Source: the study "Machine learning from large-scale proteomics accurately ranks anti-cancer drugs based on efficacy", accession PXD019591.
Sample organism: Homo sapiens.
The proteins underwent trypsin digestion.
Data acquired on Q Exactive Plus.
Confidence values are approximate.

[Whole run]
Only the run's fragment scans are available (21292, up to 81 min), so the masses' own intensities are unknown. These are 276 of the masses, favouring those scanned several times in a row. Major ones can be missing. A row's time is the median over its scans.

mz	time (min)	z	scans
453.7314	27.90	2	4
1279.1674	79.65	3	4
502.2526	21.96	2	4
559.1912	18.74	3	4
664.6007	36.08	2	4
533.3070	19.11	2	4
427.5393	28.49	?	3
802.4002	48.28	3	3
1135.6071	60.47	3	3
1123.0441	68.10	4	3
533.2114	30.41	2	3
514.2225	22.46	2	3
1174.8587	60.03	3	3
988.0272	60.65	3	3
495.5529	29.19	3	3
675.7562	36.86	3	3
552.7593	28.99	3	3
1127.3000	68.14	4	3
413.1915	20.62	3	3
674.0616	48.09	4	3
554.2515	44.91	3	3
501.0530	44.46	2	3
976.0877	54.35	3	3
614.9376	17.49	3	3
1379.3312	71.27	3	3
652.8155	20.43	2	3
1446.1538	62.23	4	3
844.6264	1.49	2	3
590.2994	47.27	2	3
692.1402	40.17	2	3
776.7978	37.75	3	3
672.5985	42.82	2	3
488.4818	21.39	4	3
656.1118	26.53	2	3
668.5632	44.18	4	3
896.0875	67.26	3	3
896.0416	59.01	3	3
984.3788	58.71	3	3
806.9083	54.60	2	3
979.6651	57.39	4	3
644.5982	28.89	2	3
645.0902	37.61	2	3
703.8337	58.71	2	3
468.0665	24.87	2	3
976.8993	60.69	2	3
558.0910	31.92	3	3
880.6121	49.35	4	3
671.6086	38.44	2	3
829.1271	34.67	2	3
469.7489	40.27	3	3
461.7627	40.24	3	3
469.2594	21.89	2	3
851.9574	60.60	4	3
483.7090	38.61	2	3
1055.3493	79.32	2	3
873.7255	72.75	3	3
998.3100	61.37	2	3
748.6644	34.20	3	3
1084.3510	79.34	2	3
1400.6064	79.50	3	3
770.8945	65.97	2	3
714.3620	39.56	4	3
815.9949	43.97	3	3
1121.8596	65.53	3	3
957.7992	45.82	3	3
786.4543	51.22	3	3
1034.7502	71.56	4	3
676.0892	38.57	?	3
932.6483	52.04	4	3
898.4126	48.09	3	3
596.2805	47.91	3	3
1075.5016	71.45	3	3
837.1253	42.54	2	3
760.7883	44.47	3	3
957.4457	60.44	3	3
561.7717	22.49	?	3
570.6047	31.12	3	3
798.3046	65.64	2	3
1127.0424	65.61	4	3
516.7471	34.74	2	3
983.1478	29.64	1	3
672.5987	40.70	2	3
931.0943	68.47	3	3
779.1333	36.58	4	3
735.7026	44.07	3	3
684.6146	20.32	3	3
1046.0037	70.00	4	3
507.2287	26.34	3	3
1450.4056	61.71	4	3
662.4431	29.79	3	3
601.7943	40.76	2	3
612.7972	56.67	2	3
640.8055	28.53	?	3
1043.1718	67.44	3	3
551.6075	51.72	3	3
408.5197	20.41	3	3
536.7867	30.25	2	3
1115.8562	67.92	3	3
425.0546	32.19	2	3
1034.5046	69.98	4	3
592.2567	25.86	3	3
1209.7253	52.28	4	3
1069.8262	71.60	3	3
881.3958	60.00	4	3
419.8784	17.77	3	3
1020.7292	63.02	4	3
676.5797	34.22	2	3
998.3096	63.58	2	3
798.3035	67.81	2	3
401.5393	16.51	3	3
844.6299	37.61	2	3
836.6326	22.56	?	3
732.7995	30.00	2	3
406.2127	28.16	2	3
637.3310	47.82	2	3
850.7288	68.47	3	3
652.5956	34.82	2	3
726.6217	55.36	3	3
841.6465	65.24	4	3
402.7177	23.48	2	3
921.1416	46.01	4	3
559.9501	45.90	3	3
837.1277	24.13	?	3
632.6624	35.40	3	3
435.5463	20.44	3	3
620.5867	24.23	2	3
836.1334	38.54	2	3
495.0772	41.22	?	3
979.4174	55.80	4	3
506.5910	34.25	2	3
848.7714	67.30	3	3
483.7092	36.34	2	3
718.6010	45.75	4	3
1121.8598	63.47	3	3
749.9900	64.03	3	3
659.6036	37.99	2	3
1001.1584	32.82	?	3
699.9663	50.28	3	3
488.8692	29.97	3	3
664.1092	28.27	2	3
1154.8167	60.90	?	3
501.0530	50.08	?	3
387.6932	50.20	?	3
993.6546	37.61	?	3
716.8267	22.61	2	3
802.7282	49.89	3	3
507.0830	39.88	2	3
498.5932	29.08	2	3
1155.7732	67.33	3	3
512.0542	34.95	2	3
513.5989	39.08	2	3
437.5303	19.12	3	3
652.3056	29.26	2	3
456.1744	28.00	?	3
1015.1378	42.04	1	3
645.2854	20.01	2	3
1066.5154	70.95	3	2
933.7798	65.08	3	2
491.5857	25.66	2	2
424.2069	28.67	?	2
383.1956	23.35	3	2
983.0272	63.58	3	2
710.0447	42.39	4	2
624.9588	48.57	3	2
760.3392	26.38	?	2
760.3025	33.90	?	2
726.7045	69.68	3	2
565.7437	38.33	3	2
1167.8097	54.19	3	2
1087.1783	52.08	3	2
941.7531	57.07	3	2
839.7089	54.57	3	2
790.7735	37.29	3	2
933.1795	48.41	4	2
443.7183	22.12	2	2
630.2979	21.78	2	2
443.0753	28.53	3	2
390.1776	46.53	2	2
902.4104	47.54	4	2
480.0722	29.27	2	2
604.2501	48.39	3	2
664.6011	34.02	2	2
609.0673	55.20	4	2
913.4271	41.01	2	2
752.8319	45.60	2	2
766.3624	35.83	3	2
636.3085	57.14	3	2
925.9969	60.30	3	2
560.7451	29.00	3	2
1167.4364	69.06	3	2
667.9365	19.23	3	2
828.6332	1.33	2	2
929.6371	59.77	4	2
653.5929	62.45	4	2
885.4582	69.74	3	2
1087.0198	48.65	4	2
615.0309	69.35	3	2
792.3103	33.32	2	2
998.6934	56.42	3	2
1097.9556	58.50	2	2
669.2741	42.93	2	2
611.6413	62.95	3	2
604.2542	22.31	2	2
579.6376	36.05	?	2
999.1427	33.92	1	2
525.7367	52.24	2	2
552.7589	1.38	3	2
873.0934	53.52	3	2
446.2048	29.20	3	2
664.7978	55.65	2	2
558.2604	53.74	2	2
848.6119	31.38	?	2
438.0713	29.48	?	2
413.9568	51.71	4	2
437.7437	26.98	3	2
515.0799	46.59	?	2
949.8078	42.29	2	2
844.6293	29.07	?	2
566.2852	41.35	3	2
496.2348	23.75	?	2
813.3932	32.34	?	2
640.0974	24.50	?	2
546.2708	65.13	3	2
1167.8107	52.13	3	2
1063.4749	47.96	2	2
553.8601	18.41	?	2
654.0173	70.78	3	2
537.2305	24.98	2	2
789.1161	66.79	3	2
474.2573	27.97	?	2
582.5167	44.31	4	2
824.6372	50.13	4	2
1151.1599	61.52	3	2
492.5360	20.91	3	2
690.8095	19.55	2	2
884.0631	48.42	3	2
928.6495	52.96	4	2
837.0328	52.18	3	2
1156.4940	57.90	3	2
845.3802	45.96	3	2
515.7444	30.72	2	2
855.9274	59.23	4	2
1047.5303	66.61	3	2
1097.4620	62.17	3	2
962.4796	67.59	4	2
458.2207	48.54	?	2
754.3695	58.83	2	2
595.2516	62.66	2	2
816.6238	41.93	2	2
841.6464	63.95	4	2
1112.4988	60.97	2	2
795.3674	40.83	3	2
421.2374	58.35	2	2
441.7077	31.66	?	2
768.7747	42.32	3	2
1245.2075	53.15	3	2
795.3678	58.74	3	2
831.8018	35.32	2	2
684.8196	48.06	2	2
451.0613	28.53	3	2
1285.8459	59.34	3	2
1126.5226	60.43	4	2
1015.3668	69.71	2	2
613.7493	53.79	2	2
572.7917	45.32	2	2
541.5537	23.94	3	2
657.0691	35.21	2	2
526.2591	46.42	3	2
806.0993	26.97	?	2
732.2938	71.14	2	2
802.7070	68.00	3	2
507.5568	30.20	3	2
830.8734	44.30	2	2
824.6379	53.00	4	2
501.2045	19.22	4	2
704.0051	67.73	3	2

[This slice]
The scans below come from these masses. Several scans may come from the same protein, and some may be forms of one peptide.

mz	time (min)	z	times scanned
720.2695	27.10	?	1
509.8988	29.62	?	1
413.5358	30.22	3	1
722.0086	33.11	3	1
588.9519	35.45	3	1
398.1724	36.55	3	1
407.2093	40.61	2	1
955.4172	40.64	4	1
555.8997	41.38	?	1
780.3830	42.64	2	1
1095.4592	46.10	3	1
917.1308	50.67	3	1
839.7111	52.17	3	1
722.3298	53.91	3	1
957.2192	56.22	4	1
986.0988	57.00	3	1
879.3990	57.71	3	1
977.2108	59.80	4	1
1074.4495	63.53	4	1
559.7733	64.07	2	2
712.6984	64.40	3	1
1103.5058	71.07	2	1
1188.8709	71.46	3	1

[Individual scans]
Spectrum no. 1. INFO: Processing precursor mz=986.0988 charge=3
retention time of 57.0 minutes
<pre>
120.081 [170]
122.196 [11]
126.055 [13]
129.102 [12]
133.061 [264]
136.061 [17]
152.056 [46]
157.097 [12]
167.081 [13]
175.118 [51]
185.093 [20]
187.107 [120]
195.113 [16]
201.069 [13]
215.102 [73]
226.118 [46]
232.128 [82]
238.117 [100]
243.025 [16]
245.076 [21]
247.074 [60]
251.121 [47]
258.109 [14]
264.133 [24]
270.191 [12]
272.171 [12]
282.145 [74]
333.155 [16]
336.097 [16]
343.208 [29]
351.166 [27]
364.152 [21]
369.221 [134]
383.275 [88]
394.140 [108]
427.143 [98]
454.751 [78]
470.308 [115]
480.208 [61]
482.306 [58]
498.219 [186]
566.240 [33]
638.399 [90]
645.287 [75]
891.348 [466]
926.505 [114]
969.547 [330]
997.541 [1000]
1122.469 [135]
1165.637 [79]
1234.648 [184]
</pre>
Top candidate: RLLSPAGSSGAPAS[Phospho]PAC[Carbamidomethyl]SSPPSSEFMDVN
Probability correct: 65%
Next best: RLLSPAGSSGAPASPAC[Carbamidomethyl]SS[Phospho]PPSSEFMDVN (confidence 20%)
Source protein: Ubiquitin carboxyl-terminal hydrolase 11 (USP11, P51784)
Fragment assignments (top candidate):
<pre>
120.081 [170] immonium F
122.196 [11] unknown
126.055 [13] unknown
129.102 [12] unknown
133.061 [264] y1
136.061 [17] unknown
152.056 [46] unknown
157.097 [12] int SP-28
167.081 [13] int SP-18
175.118 [51] unknown
185.093 [20] int SP
187.107 [120] unknown
195.113 [16] int PP
201.069 [13] unknown
215.102 [73] y2-17
226.118 [46] int PAG
232.128 [82] y2
238.117 [100] unknown
243.025 [16] unknown
245.076 [21] unknown
247.074 [60] int MD
251.121 [47] unknown
258.109 [14] unknown
264.133 [24] int SPP-18
270.191 [12] b2
272.171 [12] unknown
282.145 [74] int SPP
333.155 [16] unknown
336.097 [16] int PAS[Phospho]
343.208 [29] unknown
351.166 [27] unknown
364.152 [21] int SEF
369.221 [134] unknown
383.275 [88] b3
394.140 [108] int FMD
427.143 [98] unknown
454.751 [78] b10-18^2+
470.308 [115] b4
480.208 [61] unknown
482.306 [58] unknown
498.219 [186] int PPSSE
566.240 [33] unknown
638.399 [90] b6
645.287 [75] int PPSSEF
891.348 [466] unknown
926.505 [114] b10
969.547 [330] a11
997.541 [1000] b11
1122.469 [135] y10
1165.637 [79] b13
1234.648 [184] b14-98
</pre>

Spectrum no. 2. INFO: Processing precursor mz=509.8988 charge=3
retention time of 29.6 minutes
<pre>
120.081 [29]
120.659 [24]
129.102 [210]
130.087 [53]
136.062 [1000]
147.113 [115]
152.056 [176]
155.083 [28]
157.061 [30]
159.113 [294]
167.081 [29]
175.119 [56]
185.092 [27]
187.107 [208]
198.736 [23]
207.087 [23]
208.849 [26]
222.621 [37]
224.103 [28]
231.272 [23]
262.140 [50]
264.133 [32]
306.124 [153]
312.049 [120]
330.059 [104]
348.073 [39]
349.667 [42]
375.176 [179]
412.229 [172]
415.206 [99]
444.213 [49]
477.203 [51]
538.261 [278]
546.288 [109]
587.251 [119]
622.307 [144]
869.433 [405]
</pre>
Top candidate: VSPAHS[Phospho]PPENGLDK
Probability correct: 90%
Source protein: Transducin-like enhancer protein 3 (TLE3, Q04726)
Fragment assignments:
<pre>
120.081 [29] unknown
120.659 [24] unknown
129.102 [210] y1-18
130.087 [53] y1-17
136.062 [1000] unknown
147.113 [115] y1
152.056 [176] unknown
155.083 [28] unknown
157.061 [30] unknown
159.113 [294] a2
167.081 [29] unknown
175.119 [56] unknown
185.092 [27] unknown
187.107 [208] b2
198.736 [23] unknown
207.087 [23] unknown
208.849 [26] unknown
222.621 [37] unknown
224.103 [28] unknown
231.272 [23] unknown
262.140 [50] y2
264.133 [32] unknown
306.124 [153] unknown
312.049 [120] unknown
330.059 [104] unknown
348.073 [39] unknown
349.667 [42] unknown
375.176 [179] unknown
412.229 [172] unknown
415.206 [99] unknown
444.213 [49] unknown
477.203 [51] unknown
538.261 [278] y10-98^2+
546.288 [109] y5
587.251 [119] y10^2+
622.307 [144] y12-98^2+
869.433 [405] y8
</pre>

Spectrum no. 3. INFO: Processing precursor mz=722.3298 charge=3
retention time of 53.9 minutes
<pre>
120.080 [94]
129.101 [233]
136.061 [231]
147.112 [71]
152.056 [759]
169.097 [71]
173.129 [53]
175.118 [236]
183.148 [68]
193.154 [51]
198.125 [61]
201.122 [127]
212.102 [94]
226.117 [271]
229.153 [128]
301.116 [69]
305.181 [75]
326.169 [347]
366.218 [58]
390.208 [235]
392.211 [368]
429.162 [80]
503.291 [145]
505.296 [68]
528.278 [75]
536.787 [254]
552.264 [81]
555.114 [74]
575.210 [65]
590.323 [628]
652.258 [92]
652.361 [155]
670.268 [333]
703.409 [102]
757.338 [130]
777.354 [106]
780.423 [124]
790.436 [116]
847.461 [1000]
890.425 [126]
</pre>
Top candidate: SDTGT[Phospho]PEPLDPQGSLSLSQR
Probability correct: 50%
Next best: S[Phospho]DTGTPEPLDPQGSLSLSQR (confidence 35%); SDT[Phospho]GTPEPLDPQGSLSLSQR (confidence 5%)
Source protein: Rho GTPase-activating protein 9 (ARHGAP9, Q9BRR9)
Fragment assignments (top candidate):
<pre>
120.080 [94] unknown
129.101 [233] unknown
136.061 [231] unknown
147.112 [71] unknown
152.056 [759] unknown
169.097 [71] unknown
173.129 [53] int SL-28
175.118 [236] y1
183.148 [68] unknown
193.154 [51] unknown
198.125 [61] int PQ-28
201.122 [127] int SL
212.102 [94] unknown
226.117 [271] int PQ
229.153 [128] unknown
301.116 [69] unknown
305.181 [75] unknown
326.169 [347] int PLD
366.218 [58] unknown
390.208 [235] y3
392.211 [368] unknown
429.162 [80] unknown
503.291 [145] y4
505.296 [68] unknown
528.278 [75] y10-17^2+
536.787 [254] y10^2+
552.264 [81] int PEPLD
555.114 [74] unknown
575.210 [65] unknown
590.323 [628] y5
652.258 [92] unknown
652.361 [155] unknown
670.268 [333] b7-98
703.409 [102] y6
757.338 [130] unknown
777.354 [106] unknown
780.423 [124] unknown
790.436 [116] y7
847.461 [1000] y8
890.425 [126] unknown
</pre>

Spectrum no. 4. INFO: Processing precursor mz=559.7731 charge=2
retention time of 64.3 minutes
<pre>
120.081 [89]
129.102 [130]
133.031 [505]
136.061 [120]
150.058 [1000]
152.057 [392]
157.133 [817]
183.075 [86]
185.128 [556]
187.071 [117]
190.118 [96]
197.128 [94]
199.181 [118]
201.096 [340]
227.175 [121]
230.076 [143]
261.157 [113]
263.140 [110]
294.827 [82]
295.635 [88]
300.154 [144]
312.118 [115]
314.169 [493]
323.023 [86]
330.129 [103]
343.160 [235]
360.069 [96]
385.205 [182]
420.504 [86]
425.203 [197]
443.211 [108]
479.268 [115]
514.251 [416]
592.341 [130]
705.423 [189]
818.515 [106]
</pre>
Top candidate: ALEAELNDLM
Probability correct: 99%
Source protein: RNA polymerase II subunit A C-terminal domain phosphatase (CTDP1, Q9Y5B0)
Fragment assignments:
<pre>
120.081 [89] unknown
129.102 [130] unknown
133.031 [505] unknown
136.061 [120] unknown
150.058 [1000] y1
152.057 [392] unknown
157.133 [817] a2
183.075 [86] unknown
185.128 [556] b2
187.071 [117] unknown
190.118 [96] unknown
197.128 [94] unknown
199.181 [118] unknown
201.096 [340] unknown
227.175 [121] unknown
230.076 [143] int ND
261.157 [113] unknown
263.140 [110] y2
294.827 [82] unknown
295.635 [88] unknown
300.154 [144] unknown
312.118 [115] int EAE-18
314.169 [493] b3
323.023 [86] unknown
330.129 [103] int EAE
343.160 [235] int LND
360.069 [96] unknown
385.205 [182] b4
420.504 [86] unknown
425.203 [197] unknown
443.211 [108] int LEAE
479.268 [115] unknown
514.251 [416] b5
592.341 [130] unknown
705.423 [189] unknown
818.515 [106] unknown
</pre>

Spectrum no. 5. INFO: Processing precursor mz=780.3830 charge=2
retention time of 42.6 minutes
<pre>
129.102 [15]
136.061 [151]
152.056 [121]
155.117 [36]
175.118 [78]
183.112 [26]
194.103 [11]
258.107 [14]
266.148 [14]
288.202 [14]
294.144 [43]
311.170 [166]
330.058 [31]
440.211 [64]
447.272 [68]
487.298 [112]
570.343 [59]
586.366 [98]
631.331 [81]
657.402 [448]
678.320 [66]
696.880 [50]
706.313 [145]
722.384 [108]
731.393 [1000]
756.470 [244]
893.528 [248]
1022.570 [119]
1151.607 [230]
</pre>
Top candidate: S[Phospho]LQEEHVAVAQLR
Probability correct: 99%
Source protein: Plectin (PLEC, Q15149)
Fragment assignments:
<pre>
129.102 [15] unknown
136.061 [151] unknown
152.056 [121] unknown
155.117 [36] unknown
175.118 [78] y1
183.112 [26] b2-98
194.103 [11] unknown
258.107 [14] int QE
266.148 [14] unknown
288.202 [14] y2
294.144 [43] unknown
311.170 [166] b3-98
330.058 [31] unknown
440.211 [64] b4-98
447.272 [68] y8^2+
487.298 [112] y4
570.343 [59] unknown
586.366 [98] y5
631.331 [81] y11-18^2+
657.402 [448] y6
678.320 [66] unknown
696.880 [50] y12^2+
706.313 [145] b6-98
722.384 [108] unknown
731.393 [1000] p-98^2+
756.470 [244] y7
893.528 [248] y8
1022.570 [119] y9
1151.607 [230] y10
</pre>

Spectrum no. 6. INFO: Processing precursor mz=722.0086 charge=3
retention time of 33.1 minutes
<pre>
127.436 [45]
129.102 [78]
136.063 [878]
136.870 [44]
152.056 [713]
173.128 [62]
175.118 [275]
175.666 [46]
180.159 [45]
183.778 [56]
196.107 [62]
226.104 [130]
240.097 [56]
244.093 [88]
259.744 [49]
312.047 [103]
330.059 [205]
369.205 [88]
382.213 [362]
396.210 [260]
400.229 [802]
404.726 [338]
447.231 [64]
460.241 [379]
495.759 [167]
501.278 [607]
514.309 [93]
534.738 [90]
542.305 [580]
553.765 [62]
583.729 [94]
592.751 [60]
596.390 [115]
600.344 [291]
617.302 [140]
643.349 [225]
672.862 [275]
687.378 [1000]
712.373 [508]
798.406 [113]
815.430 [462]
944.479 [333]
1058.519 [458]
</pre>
Top candidate: RQGSITS[Phospho]PQANEQSVTPQR
Probability correct: 99%
Source protein: Serine/arginine repetitive matrix protein 2 (SRRM2, Q9UQ35)
Fragment assignments:
<pre>
127.436 [45] unknown
129.102 [78] unknown
136.063 [878] unknown
136.870 [44] unknown
152.056 [713] unknown
173.128 [62] unknown
175.118 [275] y1
175.666 [46] unknown
180.159 [45] unknown
183.778 [56] unknown
196.107 [62] unknown
226.104 [130] unknown
240.097 [56] unknown
244.093 [88] int NE
259.744 [49] unknown
312.047 [103] unknown
330.059 [205] unknown
369.205 [88] unknown
382.213 [362] unknown
396.210 [260] unknown
400.229 [802] y3
404.726 [338] unknown
447.231 [64] unknown
460.241 [379] unknown
495.759 [167] unknown
501.278 [607] y4
514.309 [93] a5
534.738 [90] unknown
542.305 [580] b5
553.765 [62] unknown
583.729 [94] unknown
592.751 [60] unknown
596.390 [115] unknown
600.344 [291] y5
617.302 [140] unknown
643.349 [225] b6
672.862 [275] unknown
687.378 [1000] y6
712.373 [508] b7-98
798.406 [113] y7-17
815.430 [462] y7
944.479 [333] y8
1058.519 [458] y9
</pre>

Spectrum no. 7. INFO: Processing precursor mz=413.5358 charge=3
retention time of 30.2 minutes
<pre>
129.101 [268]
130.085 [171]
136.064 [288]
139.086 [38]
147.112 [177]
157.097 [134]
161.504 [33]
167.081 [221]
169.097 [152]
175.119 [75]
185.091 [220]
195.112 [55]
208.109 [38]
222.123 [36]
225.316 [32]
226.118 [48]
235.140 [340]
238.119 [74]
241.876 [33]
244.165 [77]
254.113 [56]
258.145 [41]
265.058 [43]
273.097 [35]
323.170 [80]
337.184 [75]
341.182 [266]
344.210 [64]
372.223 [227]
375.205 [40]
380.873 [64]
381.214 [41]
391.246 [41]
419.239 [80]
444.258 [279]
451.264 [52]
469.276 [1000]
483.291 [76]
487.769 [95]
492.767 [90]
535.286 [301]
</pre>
Top candidate: S[Phospho]PSPALHPPQK
Probability correct: 90%
Next best: SPS[Phospho]PALHPPQK (confidence 5%)
Source protein: 3'-5' RNA helicase YTHDC2 (YTHDC2, Q9H6S0)
Fragment assignments (top candidate):
<pre>
129.101 [268] y1-18
130.085 [171] y1-17
136.064 [288] unknown
139.086 [38] unknown
147.112 [177] y1
157.097 [134] int PS-28
161.504 [33] unknown
167.081 [221] b2-98
169.097 [152] int PA
175.119 [75] unknown
185.091 [220] int PS
195.112 [55] int PP
208.109 [38] unknown
222.123 [36] unknown
225.316 [32] unknown
226.118 [48] int PQ
235.140 [340] y4^2+
238.119 [74] unknown
241.876 [33] unknown
244.165 [77] unknown
254.113 [56] b3-98
258.145 [41] y2-17
265.058 [43] b2
273.097 [35] unknown
323.170 [80] int PPQ
337.184 [75] unknown
341.182 [266] unknown
344.210 [64] unknown
372.223 [227] y3
375.205 [40] unknown
380.873 [64] p-98^3+
381.214 [41] unknown
391.246 [41] unknown
419.239 [80] int PALH
444.258 [279] y8^2+
451.264 [52] y4-18
469.276 [1000] y4
483.291 [76] unknown
487.769 [95] y9^2+
492.767 [90] unknown
535.286 [301] b6-98
</pre>

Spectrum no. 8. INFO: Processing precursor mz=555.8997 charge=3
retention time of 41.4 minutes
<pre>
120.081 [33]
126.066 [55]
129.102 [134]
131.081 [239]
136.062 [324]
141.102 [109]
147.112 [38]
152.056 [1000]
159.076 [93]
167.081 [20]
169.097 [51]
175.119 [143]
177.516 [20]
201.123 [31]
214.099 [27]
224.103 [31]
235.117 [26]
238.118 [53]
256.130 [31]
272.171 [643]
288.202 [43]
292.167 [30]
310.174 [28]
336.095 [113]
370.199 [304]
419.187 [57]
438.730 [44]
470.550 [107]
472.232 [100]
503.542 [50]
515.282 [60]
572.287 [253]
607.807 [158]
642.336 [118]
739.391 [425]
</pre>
Top candidate: SAPAS[Phospho]PTHPGLMS[Phospho]PR
Probability correct: 90%
Source protein: Forkhead box protein K1 (FOXK1, P85037)
Fragment assignments:
<pre>
120.081 [33] unknown
126.066 [55] unknown
129.102 [134] unknown
131.081 [239] a2
136.062 [324] unknown
141.102 [109] int AP-28
147.112 [38] unknown
152.056 [1000] unknown
159.076 [93] b2
167.081 [20] unknown
169.097 [51] int AP
175.119 [143] y1
177.516 [20] unknown
201.123 [31] unknown
214.099 [27] unknown
224.103 [31] unknown
235.117 [26] int HP
238.118 [53] b3-18
256.130 [31] b3
272.171 [643] y2
288.202 [43] unknown
292.167 [30] unknown
310.174 [28] unknown
336.095 [113] int PAS[Phospho]
370.199 [304] y7-98^2+
419.187 [57] y7^2+
438.730 [44] y8-98^2+
470.550 [107] unknown
472.232 [100] y4-98
503.542 [50] unknown
515.282 [60] unknown
572.287 [253] unknown
607.807 [158] unknown
642.336 [118] y6-98
739.391 [425] y7-98
</pre>

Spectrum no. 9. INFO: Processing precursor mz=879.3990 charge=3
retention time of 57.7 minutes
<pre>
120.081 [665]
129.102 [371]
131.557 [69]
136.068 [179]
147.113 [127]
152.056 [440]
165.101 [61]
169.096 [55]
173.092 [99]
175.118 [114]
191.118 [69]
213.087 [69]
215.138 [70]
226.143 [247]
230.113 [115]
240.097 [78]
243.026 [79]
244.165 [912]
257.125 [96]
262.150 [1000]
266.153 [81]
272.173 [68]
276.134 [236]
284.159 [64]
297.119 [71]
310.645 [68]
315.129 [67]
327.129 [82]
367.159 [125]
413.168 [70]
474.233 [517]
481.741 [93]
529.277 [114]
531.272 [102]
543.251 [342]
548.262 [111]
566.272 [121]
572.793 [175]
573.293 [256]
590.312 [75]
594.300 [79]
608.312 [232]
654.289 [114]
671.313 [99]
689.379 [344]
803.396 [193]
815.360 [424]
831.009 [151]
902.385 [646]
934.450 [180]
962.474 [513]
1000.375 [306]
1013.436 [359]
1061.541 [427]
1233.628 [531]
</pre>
Top candidate: SPLMHPDALVTAFQQSGSQS[Phospho]PDSR
Probability correct: 90%
Source protein: TBC1 domain family member 8 (TBC1D8, O95759)
Fragment assignments:
<pre>
120.081 [665] immonium F
129.102 [371] unknown
131.557 [69] unknown
136.068 [179] unknown
147.113 [127] unknown
152.056 [440] unknown
165.101 [61] unknown
169.096 [55] unknown
173.092 [99] int TA
175.118 [114] y1
191.118 [69] unknown
213.087 [69] int PD
215.138 [70] unknown
226.143 [247] unknown
230.113 [115] unknown
240.097 [78] unknown
243.026 [79] unknown
244.165 [912] unknown
257.125 [96] int QQ
262.150 [1000] y2
266.153 [81] unknown
272.173 [68] unknown
276.134 [236] int FQ
284.159 [64] unknown
297.119 [71] unknown
310.645 [68] unknown
315.129 [67] unknown
327.129 [82] unknown
367.159 [125] unknown
413.168 [70] unknown
474.233 [517] y4
481.741 [93] b9^2+
529.277 [114] unknown
531.272 [102] b10^2+
543.251 [342] y5-98
548.262 [111] b5-18
566.272 [121] b5
572.793 [175] b11-18^2+
573.293 [256] unknown
590.312 [75] unknown
594.300 [79] unknown
608.312 [232] b12-18^2+
654.289 [114] unknown
671.313 [99] y6-98
689.379 [344] unknown
803.396 [193] unknown
815.360 [424] y8-98
831.009 [151] unknown
902.385 [646] y9-98
934.450 [180] b18^2+
962.474 [513] b9
1000.375 [306] y9
1013.436 [359] unknown
1061.541 [427] b10
1233.628 [531] b12
</pre>

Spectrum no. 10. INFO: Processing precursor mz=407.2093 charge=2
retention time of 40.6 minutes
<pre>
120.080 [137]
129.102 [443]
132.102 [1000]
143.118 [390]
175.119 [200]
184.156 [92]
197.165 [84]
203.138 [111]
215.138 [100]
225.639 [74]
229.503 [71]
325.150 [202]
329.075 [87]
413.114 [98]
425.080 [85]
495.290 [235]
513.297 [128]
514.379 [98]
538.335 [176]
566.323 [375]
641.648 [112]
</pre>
Top candidate: KITS[Phospho]TAL
Probability correct: 45%
Next best: KITST[Phospho]AL (confidence 25%); KIT[Phospho]STAL (confidence 20%)
Source protein: Ribosomal protein S6 kinase alpha-3 (RPS6KA3, P51812)
Fragment assignments (top candidate):
<pre>
120.080 [137] unknown
129.102 [443] unknown
132.102 [1000] y1
143.118 [390] unknown
175.119 [200] unknown
184.156 [92] unknown
197.165 [84] unknown
203.138 [111] y2
215.138 [100] unknown
225.639 [74] unknown
229.503 [71] unknown
325.150 [202] unknown
329.075 [87] unknown
413.114 [98] unknown
425.080 [85] unknown
495.290 [235] unknown
513.297 [128] b5-98
514.379 [98] unknown
538.335 [176] unknown
566.323 [375] unknown
641.648 [112] unknown
</pre>

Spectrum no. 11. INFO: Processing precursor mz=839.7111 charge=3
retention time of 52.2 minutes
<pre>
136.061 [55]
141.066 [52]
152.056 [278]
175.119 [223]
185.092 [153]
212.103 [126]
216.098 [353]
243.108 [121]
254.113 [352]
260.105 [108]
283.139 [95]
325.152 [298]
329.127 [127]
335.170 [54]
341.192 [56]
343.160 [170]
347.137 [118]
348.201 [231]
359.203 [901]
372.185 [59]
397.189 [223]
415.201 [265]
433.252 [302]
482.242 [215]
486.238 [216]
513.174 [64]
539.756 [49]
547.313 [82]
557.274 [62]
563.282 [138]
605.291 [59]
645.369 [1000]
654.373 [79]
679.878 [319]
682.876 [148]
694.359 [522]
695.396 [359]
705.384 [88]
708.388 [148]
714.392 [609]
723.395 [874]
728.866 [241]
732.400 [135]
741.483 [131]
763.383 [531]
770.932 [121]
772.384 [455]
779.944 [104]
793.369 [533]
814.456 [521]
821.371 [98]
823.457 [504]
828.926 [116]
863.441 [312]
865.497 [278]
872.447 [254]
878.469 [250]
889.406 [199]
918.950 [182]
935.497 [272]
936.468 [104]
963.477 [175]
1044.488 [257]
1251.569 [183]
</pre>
Top candidate: AGMSSNQSISS[Phospho]PVLDAVPRT[Phospho]PSR
Probability correct: 95%
Source protein: Serine/arginine repetitive matrix protein 2 (SRRM2, Q9UQ35)
Fragment assignments:
<pre>
136.061 [55] unknown
141.066 [52] unknown
152.056 [278] unknown
175.119 [223] y1
185.092 [153] int PS
212.103 [126] unknown
216.098 [353] int QS
243.108 [121] int NQ
254.113 [352] unknown
260.105 [108] b3
283.139 [95] unknown
325.152 [298] unknown
329.127 [127] b4-18
335.170 [54] unknown
341.192 [56] y3-18
343.160 [170] unknown
347.137 [118] b4
348.201 [231] y6-98^2+
359.203 [901] y3
372.185 [59] unknown
397.189 [223] y6^2+
415.201 [265] unknown
433.252 [302] y8-98^2+
482.242 [215] y8^2+
486.238 [216] unknown
513.174 [64] unknown
539.756 [49] y9^2+
547.313 [82] y10-98^2+
557.274 [62] unknown
563.282 [138] unknown
605.291 [59] unknown
645.369 [1000] y12-98^2+
654.373 [79] unknown
679.878 [319] unknown
682.876 [148] unknown
694.359 [522] y12^2+
695.396 [359] y6-98
705.384 [88] unknown
708.388 [148] unknown
714.392 [609] unknown
723.395 [874] unknown
728.866 [241] y13-98^2+
732.400 [135] unknown
741.483 [131] unknown
763.383 [531] unknown
770.932 [121] unknown
772.384 [455] y14-98^2+
779.944 [104] unknown
793.369 [533] y6
814.456 [521] unknown
821.371 [98] y14^2+
823.457 [504] unknown
828.926 [116] y15-98^2+
863.441 [312] unknown
865.497 [278] y8-98
872.447 [254] y16-98^2+
878.469 [250] unknown
889.406 [199] unknown
918.950 [182] unknown
935.497 [272] unknown
936.468 [104] y17-98^2+
963.477 [175] y8
1044.488 [257] unknown
1251.569 [183] unknown
</pre>

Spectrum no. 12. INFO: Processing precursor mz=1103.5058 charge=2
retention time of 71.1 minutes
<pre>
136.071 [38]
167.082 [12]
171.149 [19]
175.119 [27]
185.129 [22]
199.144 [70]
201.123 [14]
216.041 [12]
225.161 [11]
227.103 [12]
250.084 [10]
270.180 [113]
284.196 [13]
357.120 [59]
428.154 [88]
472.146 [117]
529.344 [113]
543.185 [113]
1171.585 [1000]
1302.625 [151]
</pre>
Top candidate: VVALY[Phospho]DYMPMNANDLQLR
Probability correct: 70%
Next best: VVALYDY[Phospho]MPMNANDLQLR (confidence 20%)
Source protein: Tyrosine-protein kinase BTK (BTK, Q06187)
Fragment assignments (top candidate):
<pre>
136.071 [38] unknown
167.082 [12] unknown
171.149 [19] a2
175.119 [27] y1
185.129 [22] int AL
199.144 [70] b2
201.123 [14] unknown
216.041 [12] immonium Y(ph)
225.161 [11] unknown
227.103 [12] unknown
250.084 [10] unknown
270.180 [113] b3
284.196 [13] int VAL
357.120 [59] int LY[Phospho]
428.154 [88] int ALY[Phospho]
472.146 [117] int LY[Phospho]D
529.344 [113] y4
543.185 [113] int ALY[Phospho]D
1171.585 [1000] y10
1302.625 [151] y11
</pre>

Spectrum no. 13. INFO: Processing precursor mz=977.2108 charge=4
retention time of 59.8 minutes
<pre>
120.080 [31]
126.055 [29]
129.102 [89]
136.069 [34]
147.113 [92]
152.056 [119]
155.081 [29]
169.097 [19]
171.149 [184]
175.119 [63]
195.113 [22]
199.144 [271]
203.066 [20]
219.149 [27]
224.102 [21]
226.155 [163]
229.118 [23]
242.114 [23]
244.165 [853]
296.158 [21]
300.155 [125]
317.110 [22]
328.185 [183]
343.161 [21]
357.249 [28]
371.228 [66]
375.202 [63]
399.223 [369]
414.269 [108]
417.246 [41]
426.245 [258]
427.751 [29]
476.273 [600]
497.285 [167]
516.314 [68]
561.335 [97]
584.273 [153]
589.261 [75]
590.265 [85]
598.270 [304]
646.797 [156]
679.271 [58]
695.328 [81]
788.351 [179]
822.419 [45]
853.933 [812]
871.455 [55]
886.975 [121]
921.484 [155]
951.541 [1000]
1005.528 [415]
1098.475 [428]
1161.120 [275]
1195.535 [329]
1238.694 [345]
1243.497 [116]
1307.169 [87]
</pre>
Top candidate: SDNSDIRPSGS[Phospho]PPPPTLPAS[Phospho]PSNHVSSLPPFIAPPGR
Probability correct: 65%
Next best: SDNSDIRPS[Phospho]GSPPPPTLPAS[Phospho]PSNHVSSLPPFIAPPGR (confidence 15%)
Source protein: Histone-lysine N-methyltransferase 2C (KMT2C, Q8NEZ4)
Fragment assignments (top candidate):
<pre>
120.080 [31] immonium F
126.055 [29] unknown
129.102 [89] unknown
136.069 [34] unknown
147.113 [92] unknown
152.056 [119] unknown
155.081 [29] int PG
169.097 [19] int PA
171.149 [184] unknown
175.119 [63] y1
195.113 [22] int PP
199.144 [271] unknown
203.066 [20] b2
219.149 [27] unknown
224.102 [21] int PSG-18
226.155 [163] unknown
229.118 [23] int DI
242.114 [23] int PSG
244.165 [853] unknown
296.158 [21] int PPT
300.155 [125] unknown
317.110 [22] b3
328.185 [183] unknown
343.161 [21] unknown
357.249 [28] unknown
371.228 [66] unknown
375.202 [63] unknown
399.223 [369] unknown
414.269 [108] unknown
417.246 [41] unknown
426.245 [258] y4
427.751 [29] y8^2+
476.273 [600] y9^2+
497.285 [167] y5
516.314 [68] unknown
561.335 [97] unknown
584.273 [153] unknown
589.261 [75] unknown
590.265 [85] unknown
598.270 [304] b12-98^2+
646.797 [156] b13-98^2+
679.271 [58] unknown
695.328 [81] b14-98^2+
788.351 [179] b7
822.419 [45] unknown
853.933 [812] unknown
871.455 [55] unknown
886.975 [121] y17^2+
921.484 [155] y18-98^2+
951.541 [1000] y9
1005.528 [415] y20-98^2+
1098.475 [428] b11-98
1161.120 [275] y23-98^2+
1195.535 [329] b12-98
1238.694 [345] y12
1243.497 [116] unknown
1307.169 [87] y25^2+
</pre>

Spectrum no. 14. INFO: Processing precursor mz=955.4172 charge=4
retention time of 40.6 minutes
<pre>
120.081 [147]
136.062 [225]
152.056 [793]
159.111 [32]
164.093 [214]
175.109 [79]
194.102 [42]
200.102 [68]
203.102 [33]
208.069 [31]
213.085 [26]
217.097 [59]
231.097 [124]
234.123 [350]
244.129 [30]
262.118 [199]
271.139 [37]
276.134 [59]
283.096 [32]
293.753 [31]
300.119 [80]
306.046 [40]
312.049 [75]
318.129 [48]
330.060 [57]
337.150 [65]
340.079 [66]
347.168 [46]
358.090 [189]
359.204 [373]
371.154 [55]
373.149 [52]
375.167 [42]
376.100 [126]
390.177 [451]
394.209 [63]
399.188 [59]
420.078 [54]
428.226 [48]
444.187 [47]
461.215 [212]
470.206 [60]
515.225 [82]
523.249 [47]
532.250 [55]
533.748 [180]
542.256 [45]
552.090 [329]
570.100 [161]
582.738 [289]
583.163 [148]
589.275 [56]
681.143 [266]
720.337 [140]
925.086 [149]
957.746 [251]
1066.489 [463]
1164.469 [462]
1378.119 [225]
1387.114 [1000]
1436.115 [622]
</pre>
Top candidate: NFQAATESVPNSGNIHNGSLEQTEEPETSSHS[Phospho]PSR
Probability correct: 55%
Source protein: Protein FAM193A (FAM193A, P78312), if the peptide is right
Fragment assignments:
<pre>
120.081 [147] immonium F
136.062 [225] unknown
152.056 [793] unknown
159.111 [32] unknown
164.093 [214] unknown
175.109 [79] unknown
194.102 [42] unknown
200.102 [68] int QA
203.102 [33] int TE-28
208.069 [31] unknown
213.085 [26] int TE-18
217.097 [59] unknown
231.097 [124] int TE
234.123 [350] a2
244.129 [30] int AAT
262.118 [199] b2
271.139 [37] int QAA
276.134 [59] int FQ
283.096 [32] unknown
293.753 [31] unknown
300.119 [80] int TES-18
306.046 [40] unknown
312.049 [75] unknown
318.129 [48] int TES
330.060 [57] unknown
337.150 [65] unknown
340.079 [66] unknown
347.168 [46] unknown
358.090 [189] unknown
359.204 [373] y3
371.154 [55] unknown
373.149 [52] b3-17
375.167 [42] unknown
376.100 [126] unknown
390.177 [451] b3
394.209 [63] unknown
399.188 [59] unknown
420.078 [54] unknown
428.226 [48] y4-98
444.187 [47] b4-17
461.215 [212] b4
470.206 [60] unknown
515.225 [82] b5-17
523.249 [47] unknown
532.250 [55] b5
533.748 [180] y10-98^2+
542.256 [45] unknown
552.090 [329] unknown
570.100 [161] unknown
582.738 [289] y10^2+
583.163 [148] unknown
589.275 [56] unknown
681.143 [266] unknown
720.337 [140] unknown
925.086 [149] unknown
957.746 [251] y26^3+
1066.489 [463] y10-98
1164.469 [462] y10
1378.119 [225] unknown
1387.114 [1000] y26-98^2+
1436.115 [622] y26^2+
</pre>

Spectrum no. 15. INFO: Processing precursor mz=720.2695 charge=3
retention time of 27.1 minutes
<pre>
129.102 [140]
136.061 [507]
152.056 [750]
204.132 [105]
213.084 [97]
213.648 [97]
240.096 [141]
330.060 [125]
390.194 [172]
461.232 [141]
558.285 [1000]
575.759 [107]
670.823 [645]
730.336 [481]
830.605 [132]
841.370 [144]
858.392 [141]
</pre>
Top candidate: ETEEQDSDS[Phospho]AEQGDPAGEGK
Probability correct: 35%
Next best: ETEEQDS[Phospho]DSAEQGDPAGEGK (confidence 35%); ET[Phospho]EEQDSDSAEQGDPAGEGK (confidence 20%)
Source protein: Tripartite motif-containing protein 16 (TRIM16, O95361)
Fragment assignments (top candidate):
<pre>
129.102 [140] y1-18
136.061 [507] unknown
152.056 [750] unknown
204.132 [105] y2
213.084 [97] b2-18
213.648 [97] unknown
240.096 [141] unknown
330.060 [125] unknown
390.194 [172] y4
461.232 [141] y5
558.285 [1000] y6
575.759 [107] unknown
670.823 [645] unknown
730.336 [481] y8
830.605 [132] unknown
841.370 [144] y9-17
858.392 [141] y9
</pre>

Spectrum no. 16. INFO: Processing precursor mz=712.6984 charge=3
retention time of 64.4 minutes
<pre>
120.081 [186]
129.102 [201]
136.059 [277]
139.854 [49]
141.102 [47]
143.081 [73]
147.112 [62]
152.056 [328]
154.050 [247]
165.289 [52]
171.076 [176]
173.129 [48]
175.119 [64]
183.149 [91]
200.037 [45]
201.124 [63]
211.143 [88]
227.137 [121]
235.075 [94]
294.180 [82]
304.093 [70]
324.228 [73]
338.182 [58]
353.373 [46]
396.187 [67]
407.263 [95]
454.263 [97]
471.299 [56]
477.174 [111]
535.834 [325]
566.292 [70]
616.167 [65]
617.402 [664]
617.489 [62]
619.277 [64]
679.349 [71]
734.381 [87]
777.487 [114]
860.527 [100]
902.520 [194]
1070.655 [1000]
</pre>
Top candidate: SM[Oxidation]S[Phospho]VDLSHIPLKDPLLFK
Probability correct: 85%
Next best: SM[Oxidation]SVDLS[Phospho]HIPLKDPLLFK (confidence 10%)
Source protein: Bridge-like lipid transfer protein family member 3B (BLTP3B, A0JNW5)
Fragment assignments (top candidate):
<pre>
120.081 [186] immonium F
129.102 [201] y1-18
136.059 [277] unknown
139.854 [49] unknown
141.102 [47] unknown
143.081 [73] unknown
147.112 [62] y1
152.056 [328] unknown
154.050 [247] unknown
165.289 [52] unknown
171.076 [176] b2-64
173.129 [48] int LS-28
175.119 [64] unknown
183.149 [91] int IP-28
200.037 [45] unknown
201.124 [63] int LS
211.143 [88] int IP
227.137 [121] unknown
235.075 [94] b2
294.180 [82] y2
304.093 [70] b3-98
324.228 [73] int IPL
338.182 [58] int LSH
353.373 [46] unknown
396.187 [67] unknown
407.263 [95] y3
454.263 [97] int PLKD
471.299 [56] int PLLF
477.174 [111] b8^2+
535.834 [325] y9^2+
566.292 [70] unknown
616.167 [65] b5
617.402 [664] y5
617.489 [62] unknown
619.277 [64] unknown
679.349 [71] unknown
734.381 [87] unknown
777.487 [114] unknown
860.527 [100] y7
902.520 [194] y16-98^2+
1070.655 [1000] y9
</pre>

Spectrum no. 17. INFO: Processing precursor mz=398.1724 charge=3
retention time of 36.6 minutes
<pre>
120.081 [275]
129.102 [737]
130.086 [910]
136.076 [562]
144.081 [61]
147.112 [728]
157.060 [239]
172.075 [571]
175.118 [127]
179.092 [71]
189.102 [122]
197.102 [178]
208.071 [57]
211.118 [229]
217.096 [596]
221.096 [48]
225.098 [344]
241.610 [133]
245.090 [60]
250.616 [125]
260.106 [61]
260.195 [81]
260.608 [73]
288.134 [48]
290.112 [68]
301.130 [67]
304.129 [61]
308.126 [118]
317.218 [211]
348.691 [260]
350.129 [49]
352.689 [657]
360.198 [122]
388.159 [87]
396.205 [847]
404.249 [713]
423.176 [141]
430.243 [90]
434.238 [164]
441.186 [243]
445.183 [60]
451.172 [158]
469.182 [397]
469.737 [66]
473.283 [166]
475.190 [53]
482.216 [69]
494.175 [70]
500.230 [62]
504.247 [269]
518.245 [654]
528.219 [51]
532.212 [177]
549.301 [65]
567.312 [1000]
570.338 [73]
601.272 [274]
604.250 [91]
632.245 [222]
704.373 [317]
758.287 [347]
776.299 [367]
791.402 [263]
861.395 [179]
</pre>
Top candidate: SS[Phospho]FSHYSGLK
Probability correct: 75%
Next best: S[Phospho]SFSHYSGLK (confidence 25%)
Source protein: SERPINE1 mRNA-binding protein 1 (SERBP1, Q8NC51)
Fragment assignments (top candidate):
<pre>
120.081 [275] immonium F
129.102 [737] y1-18
130.086 [910] y1-17
136.076 [562] immonium Y
144.081 [61] unknown
147.112 [728] y1
157.060 [239] b2-98
172.075 [571] unknown
175.118 [127] unknown
179.092 [71] unknown
189.102 [122] unknown
197.102 [178] int SH-28
208.071 [57] unknown
211.118 [229] unknown
217.096 [596] unknown
221.096 [48] unknown
225.098 [344] int SH
241.610 [133] unknown
245.090 [60] unknown
250.616 [125] unknown
260.106 [61] unknown
260.195 [81] y2
260.608 [73] unknown
288.134 [48] unknown
290.112 [68] int YSG-18
301.130 [67] int HY
304.129 [61] b3-98
308.126 [118] int YSG
317.218 [211] y3
348.691 [260] unknown
350.129 [49] unknown
352.689 [657] y6^2+
360.198 [122] unknown
388.159 [87] int SHY
396.205 [847] y7^2+
404.249 [713] y4
423.176 [141] unknown
430.243 [90] unknown
434.238 [164] unknown
441.186 [243] unknown
445.183 [60] int HYSG
451.172 [158] unknown
469.182 [397] unknown
469.737 [66] y8^2+
473.283 [166] unknown
475.190 [53] int SHYS
482.216 [69] unknown
494.175 [70] unknown
500.230 [62] unknown
504.247 [269] y9-98^2+
518.245 [654] unknown
528.219 [51] b5-98
532.212 [177] unknown
549.301 [65] y5-18
567.312 [1000] y5
570.338 [73] unknown
601.272 [274] unknown
604.250 [91] unknown
632.245 [222] unknown
704.373 [317] y6
758.287 [347] unknown
776.299 [367] unknown
791.402 [263] y7
861.395 [179] unknown
</pre>

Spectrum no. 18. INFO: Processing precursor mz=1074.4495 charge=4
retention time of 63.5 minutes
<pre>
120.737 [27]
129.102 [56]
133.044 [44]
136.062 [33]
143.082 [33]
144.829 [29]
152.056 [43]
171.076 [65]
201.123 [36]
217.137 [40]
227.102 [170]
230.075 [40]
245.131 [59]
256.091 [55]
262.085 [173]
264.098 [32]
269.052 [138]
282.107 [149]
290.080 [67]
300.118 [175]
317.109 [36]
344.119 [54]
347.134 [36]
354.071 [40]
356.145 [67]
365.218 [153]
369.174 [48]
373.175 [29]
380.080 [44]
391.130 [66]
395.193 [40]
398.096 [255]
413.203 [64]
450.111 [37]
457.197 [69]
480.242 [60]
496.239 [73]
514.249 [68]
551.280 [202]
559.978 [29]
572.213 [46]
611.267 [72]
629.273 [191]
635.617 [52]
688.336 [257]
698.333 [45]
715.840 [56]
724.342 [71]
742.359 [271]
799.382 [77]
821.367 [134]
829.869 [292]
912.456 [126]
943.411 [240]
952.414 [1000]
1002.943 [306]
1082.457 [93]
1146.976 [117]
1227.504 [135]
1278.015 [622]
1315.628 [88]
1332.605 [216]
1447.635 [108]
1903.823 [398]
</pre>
Top candidate: S[Phospho]TELTDLGLDSLDNSVTC[Carbamidomethyl]EC[Carbamidomethyl]TPEETDSSENNLHADFAK
Probability correct: 70%
Next best: ST[Phospho]ELTDLGLDSLDNSVTC[Carbamidomethyl]EC[Carbamidomethyl]TPEETDSSENNLHADFAK (confidence 20%)
Source protein: Dedicator of cytokinesis protein 10 (DOCK10, Q96BY6)
Fragment assignments (top candidate):
<pre>
120.737 [27] unknown
129.102 [56] y1-18
133.044 [44] immonium C(cam)
136.062 [33] unknown
143.082 [33] unknown
144.829 [29] unknown
152.056 [43] unknown
171.076 [65] b2-98
201.123 [36] y2-17
217.137 [40] unknown
227.102 [170] int PE
230.075 [40] int DN
245.131 [59] unknown
256.091 [55] unknown
262.085 [173] int TC[Carbamidomethyl]
264.098 [32] unknown
269.052 [138] b2
282.107 [149] unknown
290.080 [67] int C[Carbamidomethyl]E
300.118 [175] b3-98
317.109 [36] int DNS
344.119 [54] unknown
347.134 [36] unknown
354.071 [40] unknown
356.145 [67] int PEE
365.218 [153] y3
369.174 [48] unknown
373.175 [29] unknown
380.080 [44] b3-18
391.130 [66] int TC[Carbamidomethyl]E
395.193 [40] unknown
398.096 [255] b3
413.203 [64] b4-98
450.111 [37] int C[Carbamidomethyl]EC[Carbamidomethyl]
457.197 [69] unknown
480.242 [60] y4
496.239 [73] unknown
514.249 [68] b5-98
551.280 [202] y5
559.978 [29] unknown
572.213 [46] unknown
611.267 [72] unknown
629.273 [191] b6-98
635.617 [52] unknown
688.336 [257] y6
698.333 [45] unknown
715.840 [56] unknown
724.342 [71] unknown
742.359 [271] b7-98
799.382 [77] b8-98
821.367 [134] unknown
829.869 [292] unknown
912.456 [126] b9-98
943.411 [240] y17-18^2+
952.414 [1000] y17^2+
1002.943 [306] y18^2+
1082.457 [93] unknown
1146.976 [117] unknown
1227.504 [135] y21^2+
1278.015 [622] y22^2+
1315.628 [88] unknown
1332.605 [216] y12
1447.635 [108] y13
1903.823 [398] y17
</pre>

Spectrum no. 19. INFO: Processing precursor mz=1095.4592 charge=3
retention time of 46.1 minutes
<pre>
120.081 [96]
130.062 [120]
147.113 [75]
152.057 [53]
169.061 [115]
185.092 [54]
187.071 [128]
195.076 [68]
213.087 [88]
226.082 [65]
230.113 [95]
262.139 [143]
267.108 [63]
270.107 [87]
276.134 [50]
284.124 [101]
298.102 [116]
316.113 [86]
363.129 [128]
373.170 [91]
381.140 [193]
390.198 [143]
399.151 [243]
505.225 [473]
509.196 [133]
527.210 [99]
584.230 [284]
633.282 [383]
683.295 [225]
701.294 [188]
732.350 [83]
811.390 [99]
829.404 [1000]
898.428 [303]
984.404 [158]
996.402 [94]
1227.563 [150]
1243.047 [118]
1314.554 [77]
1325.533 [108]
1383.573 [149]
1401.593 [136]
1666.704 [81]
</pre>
Top candidate: EGETQGVAFEHESPADFQNSQS[Phospho]PVQDQDK
Probability correct: 90%
Source protein: RNA-binding protein 6 (RBM6, P78332)
Fragment assignments:
<pre>
120.081 [96] immonium F
130.062 [120] unknown
147.113 [75] y1
152.057 [53] unknown
169.061 [115] b2-18
185.092 [54] int SP
187.071 [128] b2
195.076 [68] unknown
213.087 [88] unknown
226.082 [65] unknown
230.113 [95] int TQ
262.139 [143] y2
267.108 [63] int EH
270.107 [87] unknown
276.134 [50] int FQ
284.124 [101] int PAD
298.102 [116] b3-18
316.113 [86] b3
363.129 [128] unknown
373.170 [91] y3-17
381.140 [193] unknown
390.198 [143] y3
399.151 [243] b4-18
505.225 [473] y4
509.196 [133] unknown
527.210 [99] b5-18
584.230 [284] b6-18
633.282 [383] y5
683.295 [225] b7-18
701.294 [188] b13^2+
732.350 [83] y6
811.390 [99] y7-18
829.404 [1000] y7
898.428 [303] y8-98
984.404 [158] unknown
996.402 [94] y8
1227.563 [150] y11-98
1243.047 [118] unknown
1314.554 [77] b12
1325.533 [108] y11
1383.573 [149] b13-18
1401.593 [136] b13
1666.704 [81] b16-18
</pre>

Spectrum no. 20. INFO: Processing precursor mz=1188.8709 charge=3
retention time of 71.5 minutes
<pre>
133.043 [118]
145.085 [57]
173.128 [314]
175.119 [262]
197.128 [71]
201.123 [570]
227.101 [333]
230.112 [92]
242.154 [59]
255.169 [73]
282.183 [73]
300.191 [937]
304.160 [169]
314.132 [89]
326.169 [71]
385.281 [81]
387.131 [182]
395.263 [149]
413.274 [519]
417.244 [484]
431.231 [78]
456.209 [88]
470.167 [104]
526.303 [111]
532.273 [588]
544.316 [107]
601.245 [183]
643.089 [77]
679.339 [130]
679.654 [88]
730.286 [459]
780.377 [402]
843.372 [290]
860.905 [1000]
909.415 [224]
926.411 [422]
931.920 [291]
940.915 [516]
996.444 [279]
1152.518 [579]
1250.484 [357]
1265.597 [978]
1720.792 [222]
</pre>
Top candidate: SLVLMPESSAEEITVC[Carbamidomethyl]PETQLSS[Phospho]SETFDLER
Probability correct: 55%
Next best: SLVLMPESSAEEITVC[Carbamidomethyl]PETQLS[Phospho]SSETFDLER (confidence 40%)
Source protein: BRCA1-A complex subunit RAP80 (UIMC1, Q96RL1)
Fragment assignments (top candidate):
<pre>
133.043 [118] immonium C(cam)
145.085 [57] unknown
173.128 [314] a2
175.119 [262] y1
197.128 [71] unknown
201.123 [570] b2
227.101 [333] int PE
230.112 [92] int TQ
242.154 [59] unknown
255.169 [73] unknown
282.183 [73] b3-18
300.191 [937] b3
304.160 [169] y2
314.132 [89] int PES
326.169 [71] unknown
385.281 [81] a4
387.131 [182] int C[Carbamidomethyl]PE
395.263 [149] b4-18
413.274 [519] b4
417.244 [484] y3
431.231 [78] unknown
456.209 [88] int PETQ
470.167 [104] unknown
526.303 [111] b5-18
532.273 [588] y4
544.316 [107] b5
601.245 [183] int PESSAE
643.089 [77] unknown
679.339 [130] y5
679.654 [88] unknown
730.286 [459] unknown
780.377 [402] y6
843.372 [290] unknown
860.905 [1000] y15-98^2+
909.415 [224] y7
926.411 [422] unknown
931.920 [291] unknown
940.915 [516] y16-98^2+
996.444 [279] unknown
1152.518 [579] y10-98
1250.484 [357] y10
1265.597 [978] y11-98
1720.792 [222] y15-98
</pre>

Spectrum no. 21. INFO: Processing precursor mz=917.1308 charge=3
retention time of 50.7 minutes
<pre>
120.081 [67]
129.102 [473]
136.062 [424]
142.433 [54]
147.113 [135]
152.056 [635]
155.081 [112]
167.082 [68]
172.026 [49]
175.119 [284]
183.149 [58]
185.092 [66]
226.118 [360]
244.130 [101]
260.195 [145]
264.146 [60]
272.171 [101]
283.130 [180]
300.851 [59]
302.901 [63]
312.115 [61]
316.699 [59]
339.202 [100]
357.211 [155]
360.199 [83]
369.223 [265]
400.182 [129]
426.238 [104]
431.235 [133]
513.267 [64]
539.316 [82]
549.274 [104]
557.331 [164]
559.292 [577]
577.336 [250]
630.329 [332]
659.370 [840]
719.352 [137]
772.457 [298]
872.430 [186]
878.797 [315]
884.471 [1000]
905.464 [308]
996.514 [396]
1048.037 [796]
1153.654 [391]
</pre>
Top candidate: KDLSLGLDDSRTNT[Phospho]PQGVLPSSQLK
Probability correct: 65%
Next best: KDLSLGLDDS[Phospho]RTNTPQGVLPSSQLK (confidence 10%); KDLSLGLDDSRT[Phospho]NTPQGVLPSSQLK (confidence 10%)
Source protein: Cyclin-dependent kinase 13 (CDK13, Q14004)
Fragment assignments (top candidate):
<pre>
120.081 [67] unknown
129.102 [473] y1-18
136.062 [424] unknown
142.433 [54] unknown
147.113 [135] y1
152.056 [635] unknown
155.081 [112] unknown
167.082 [68] int PS-18
172.026 [49] unknown
175.119 [284] unknown
183.149 [58] unknown
185.092 [66] int PS
226.118 [360] b2-18
244.130 [101] b2
260.195 [145] y2
264.146 [60] unknown
272.171 [101] unknown
283.130 [180] unknown
300.851 [59] unknown
302.901 [63] unknown
312.115 [61] unknown
316.699 [59] unknown
339.202 [100] b3-18
357.211 [155] b3
360.199 [83] unknown
369.223 [265] unknown
400.182 [129] int PSSQ
426.238 [104] b4-18
431.235 [133] unknown
513.267 [64] int PSSQL
539.316 [82] b5-18
549.274 [104] unknown
557.331 [164] b5
559.292 [577] unknown
577.336 [250] y11^2+
630.329 [332] unknown
659.370 [840] y6
719.352 [137] unknown
772.457 [298] y7
872.430 [186] unknown
878.797 [315] unknown
884.471 [1000] p-98^3+
905.464 [308] y17-98^2+
996.514 [396] unknown
1048.037 [796] y20-98^2+
1153.654 [391] y11
</pre>

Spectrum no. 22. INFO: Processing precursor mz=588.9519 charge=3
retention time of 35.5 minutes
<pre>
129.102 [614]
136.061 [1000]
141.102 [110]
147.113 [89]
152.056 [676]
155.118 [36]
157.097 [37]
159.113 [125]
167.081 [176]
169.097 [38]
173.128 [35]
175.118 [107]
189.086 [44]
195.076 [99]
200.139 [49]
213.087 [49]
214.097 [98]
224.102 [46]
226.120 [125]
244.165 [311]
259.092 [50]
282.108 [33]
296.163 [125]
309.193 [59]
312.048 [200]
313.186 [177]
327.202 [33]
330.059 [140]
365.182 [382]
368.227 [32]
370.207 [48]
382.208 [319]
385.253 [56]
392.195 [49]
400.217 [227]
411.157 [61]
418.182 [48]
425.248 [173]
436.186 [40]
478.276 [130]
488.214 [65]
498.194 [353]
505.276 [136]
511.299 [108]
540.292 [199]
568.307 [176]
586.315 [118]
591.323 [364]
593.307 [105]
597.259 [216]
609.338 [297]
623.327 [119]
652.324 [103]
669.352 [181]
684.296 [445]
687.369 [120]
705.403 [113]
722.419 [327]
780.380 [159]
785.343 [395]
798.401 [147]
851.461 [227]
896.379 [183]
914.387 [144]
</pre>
Top candidate: KAPAGPSLEETSVSS[Phospho]PK
Probability correct: 99%
Source protein: HEAT repeat-containing protein 6 (HEATR6, Q6AI08)
Fragment assignments:
<pre>
129.102 [614] y1-18
136.061 [1000] unknown
141.102 [110] int AP-28
147.113 [89] y1
152.056 [676] unknown
155.118 [36] unknown
157.097 [37] y3-98^2+
159.113 [125] unknown
167.081 [176] unknown
169.097 [38] int AP
173.128 [35] unknown
175.118 [107] unknown
189.086 [44] int TS
195.076 [99] unknown
200.139 [49] b2
213.087 [49] unknown
214.097 [98] unknown
224.102 [46] unknown
226.120 [125] int PAG
244.165 [311] y2
259.092 [50] int EE
282.108 [33] unknown
296.163 [125] b7-18^2+
309.193 [59] unknown
312.048 [200] unknown
313.186 [177] y3-98
327.202 [33] unknown
330.059 [140] unknown
365.182 [382] unknown
368.227 [32] b4
370.207 [48] unknown
382.208 [319] unknown
385.253 [56] unknown
392.195 [49] unknown
400.217 [227] y4-98
411.157 [61] unknown
418.182 [48] unknown
425.248 [173] b5
436.186 [40] unknown
478.276 [130] unknown
488.214 [65] unknown
498.194 [353] y4
505.276 [136] b6-17
511.299 [108] unknown
540.292 [199] unknown
568.307 [176] unknown
586.315 [118] y6-98
591.323 [364] b7-18
593.307 [105] unknown
597.259 [216] y5
609.338 [297] b7
623.327 [119] unknown
652.324 [103] unknown
669.352 [181] unknown
684.296 [445] y6
687.369 [120] y7-98
705.403 [113] unknown
722.419 [327] b8
780.380 [159] unknown
785.343 [395] y7
798.401 [147] unknown
851.461 [227] b9
896.379 [183] y8-18
914.387 [144] y8
</pre>

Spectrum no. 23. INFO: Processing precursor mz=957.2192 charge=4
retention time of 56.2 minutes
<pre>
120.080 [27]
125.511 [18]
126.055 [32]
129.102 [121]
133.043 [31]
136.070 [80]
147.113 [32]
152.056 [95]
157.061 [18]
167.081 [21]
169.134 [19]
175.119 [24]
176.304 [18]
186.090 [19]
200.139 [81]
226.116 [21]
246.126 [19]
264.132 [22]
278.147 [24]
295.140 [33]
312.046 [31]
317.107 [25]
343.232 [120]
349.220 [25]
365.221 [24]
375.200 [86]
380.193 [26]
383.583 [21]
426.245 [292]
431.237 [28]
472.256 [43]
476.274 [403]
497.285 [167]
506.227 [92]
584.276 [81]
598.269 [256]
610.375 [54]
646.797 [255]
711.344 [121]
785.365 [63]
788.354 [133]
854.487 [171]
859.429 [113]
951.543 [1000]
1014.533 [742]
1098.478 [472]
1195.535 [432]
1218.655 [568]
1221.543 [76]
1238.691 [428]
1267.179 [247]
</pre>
Top candidate: SDNSDIRPS[Phospho]GSPPPPTLPASPSNHVSSLPPFIAPPGR
Probability correct: 45%
Next best: SDNSDIRPSGS[Phospho]PPPPTLPASPSNHVSSLPPFIAPPGR (confidence 35%); SDNS[Phospho]DIRPSGSPPPPTLPASPSNHVSSLPPFIAPPGR (confidence 5%)
Source protein: Histone-lysine N-methyltransferase 2C (KMT2C, Q8NEZ4)
Fragment assignments (top candidate):
<pre>
120.080 [27] immonium F
125.511 [18] unknown
126.055 [32] unknown
129.102 [121] unknown
133.043 [31] unknown
136.070 [80] unknown
147.113 [32] unknown
152.056 [95] unknown
157.061 [18] unknown
167.081 [21] unknown
169.134 [19] unknown
175.119 [24] y1
176.304 [18] unknown
186.090 [19] unknown
200.139 [81] unknown
226.116 [21] unknown
246.126 [19] unknown
264.132 [22] unknown
278.147 [24] unknown
295.140 [33] unknown
312.046 [31] unknown
317.107 [25] b3
343.232 [120] unknown
349.220 [25] unknown
365.221 [24] unknown
375.200 [86] unknown
380.193 [26] unknown
383.583 [21] unknown
426.245 [292] y4
431.237 [28] unknown
472.256 [43] unknown
476.274 [403] y9^2+
497.285 [167] y5
506.227 [92] b10-98^2+
584.276 [81] unknown
598.269 [256] b12-98^2+
610.375 [54] unknown
646.797 [255] b13-98^2+
711.344 [121] unknown
785.365 [63] unknown
788.354 [133] b7
854.487 [171] y8
859.429 [113] unknown
951.543 [1000] y9
1014.533 [742] y20^2+
1098.478 [472] b11-98
1195.535 [432] b12-98
1218.655 [568] y24^2+
1221.543 [76] unknown
1238.691 [428] y12
1267.179 [247] y25^2+
</pre>

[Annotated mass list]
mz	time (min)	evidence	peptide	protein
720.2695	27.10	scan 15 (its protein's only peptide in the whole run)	ETEEQDSDS[Phospho]AEQGDPAGEGK (site uncertain)	TRIM16 (rests on one peptide)
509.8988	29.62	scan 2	VSPAHS[Phospho]PPENGLDK	TLE3
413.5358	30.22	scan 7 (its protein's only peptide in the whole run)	S[Phospho]PSPALHPPQK (site uncertain)	YTHDC2 (rests on one peptide)
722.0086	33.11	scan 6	RQGSITS[Phospho]PQANEQSVTPQR	SRRM2
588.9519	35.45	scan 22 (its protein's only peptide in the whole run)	KAPAGPSLEETSVSS[Phospho]PK	HEATR6 (rests on one peptide)
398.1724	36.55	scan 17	SS[Phospho]FSHYSGLK (site uncertain)	SERBP1
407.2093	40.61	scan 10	KITS[Phospho]TAL (site uncertain)	RPS6KA3
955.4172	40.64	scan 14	NFQAATESVPNSGNIHNGSLEQTEEPETSSHS[Phospho]PSR (uncertain)	FAM193A, if the peptide is right
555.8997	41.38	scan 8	SAPAS[Phospho]PTHPGLMS[Phospho]PR	FOXK1
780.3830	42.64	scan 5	S[Phospho]LQEEHVAVAQLR	PLEC
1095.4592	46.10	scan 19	EGETQGVAFEHESPADFQNSQS[Phospho]PVQDQDK	RBM6
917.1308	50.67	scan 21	KDLSLGLDDSRTNT[Phospho]PQGVLPSSQLK (site uncertain)	CDK13
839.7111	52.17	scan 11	AGMSSNQSISS[Phospho]PVLDAVPRT[Phospho]PSR	SRRM2
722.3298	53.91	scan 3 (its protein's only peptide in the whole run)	SDTGT[Phospho]PEPLDPQGSLSLSQR (site uncertain)	ARHGAP9 (rests on one peptide)
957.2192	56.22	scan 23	SDNSDIRPS[Phospho]GSPPPPTLPASPSNHVSSLPPFIAPPGR (site uncertain)	KMT2C
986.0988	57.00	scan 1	RLLSPAGSSGAPAS[Phospho]PAC[Carbamidomethyl]SSPPSSEFMDVN (site uncertain)	USP11
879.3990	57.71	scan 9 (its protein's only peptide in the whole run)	SPLMHPDALVTAFQQSGSQS[Phospho]PDSR	TBC1D8 (rests on one peptide)
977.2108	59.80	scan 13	SDNSDIRPSGS[Phospho]PPPPTLPAS[Phospho]PSNHVSSLPPFIAPPGR (site uncertain)	KMT2C
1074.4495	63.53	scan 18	S[Phospho]TELTDLGLDSLDNSVTC[Carbamidomethyl]EC[Carbamidomethyl]TPEETDSSENNLHADFAK (site uncertain)	DOCK10
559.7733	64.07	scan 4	ALEAELNDLM	CTDP1
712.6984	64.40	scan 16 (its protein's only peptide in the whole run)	SM[Oxidation]S[Phospho]VDLSHIPLKDPLLFK (site uncertain)	BLTP3B (rests on one peptide)
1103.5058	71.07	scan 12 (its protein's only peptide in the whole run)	VVALY[Phospho]DYMPMNANDLQLR (site uncertain)	BTK (rests on one peptide)
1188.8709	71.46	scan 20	SLVLMPESSAEEITVC[Carbamidomethyl]PETQLSS[Phospho]SETFDLER (site uncertain)	UIMC1

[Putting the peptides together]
- Scans 6 and 11: 2 peptides of Serine/arginine repetitive matrix protein 2 (SRRM2, Q9UQ35). These scans cover residues 851-869 and 1394-1416 of its 2752 residues.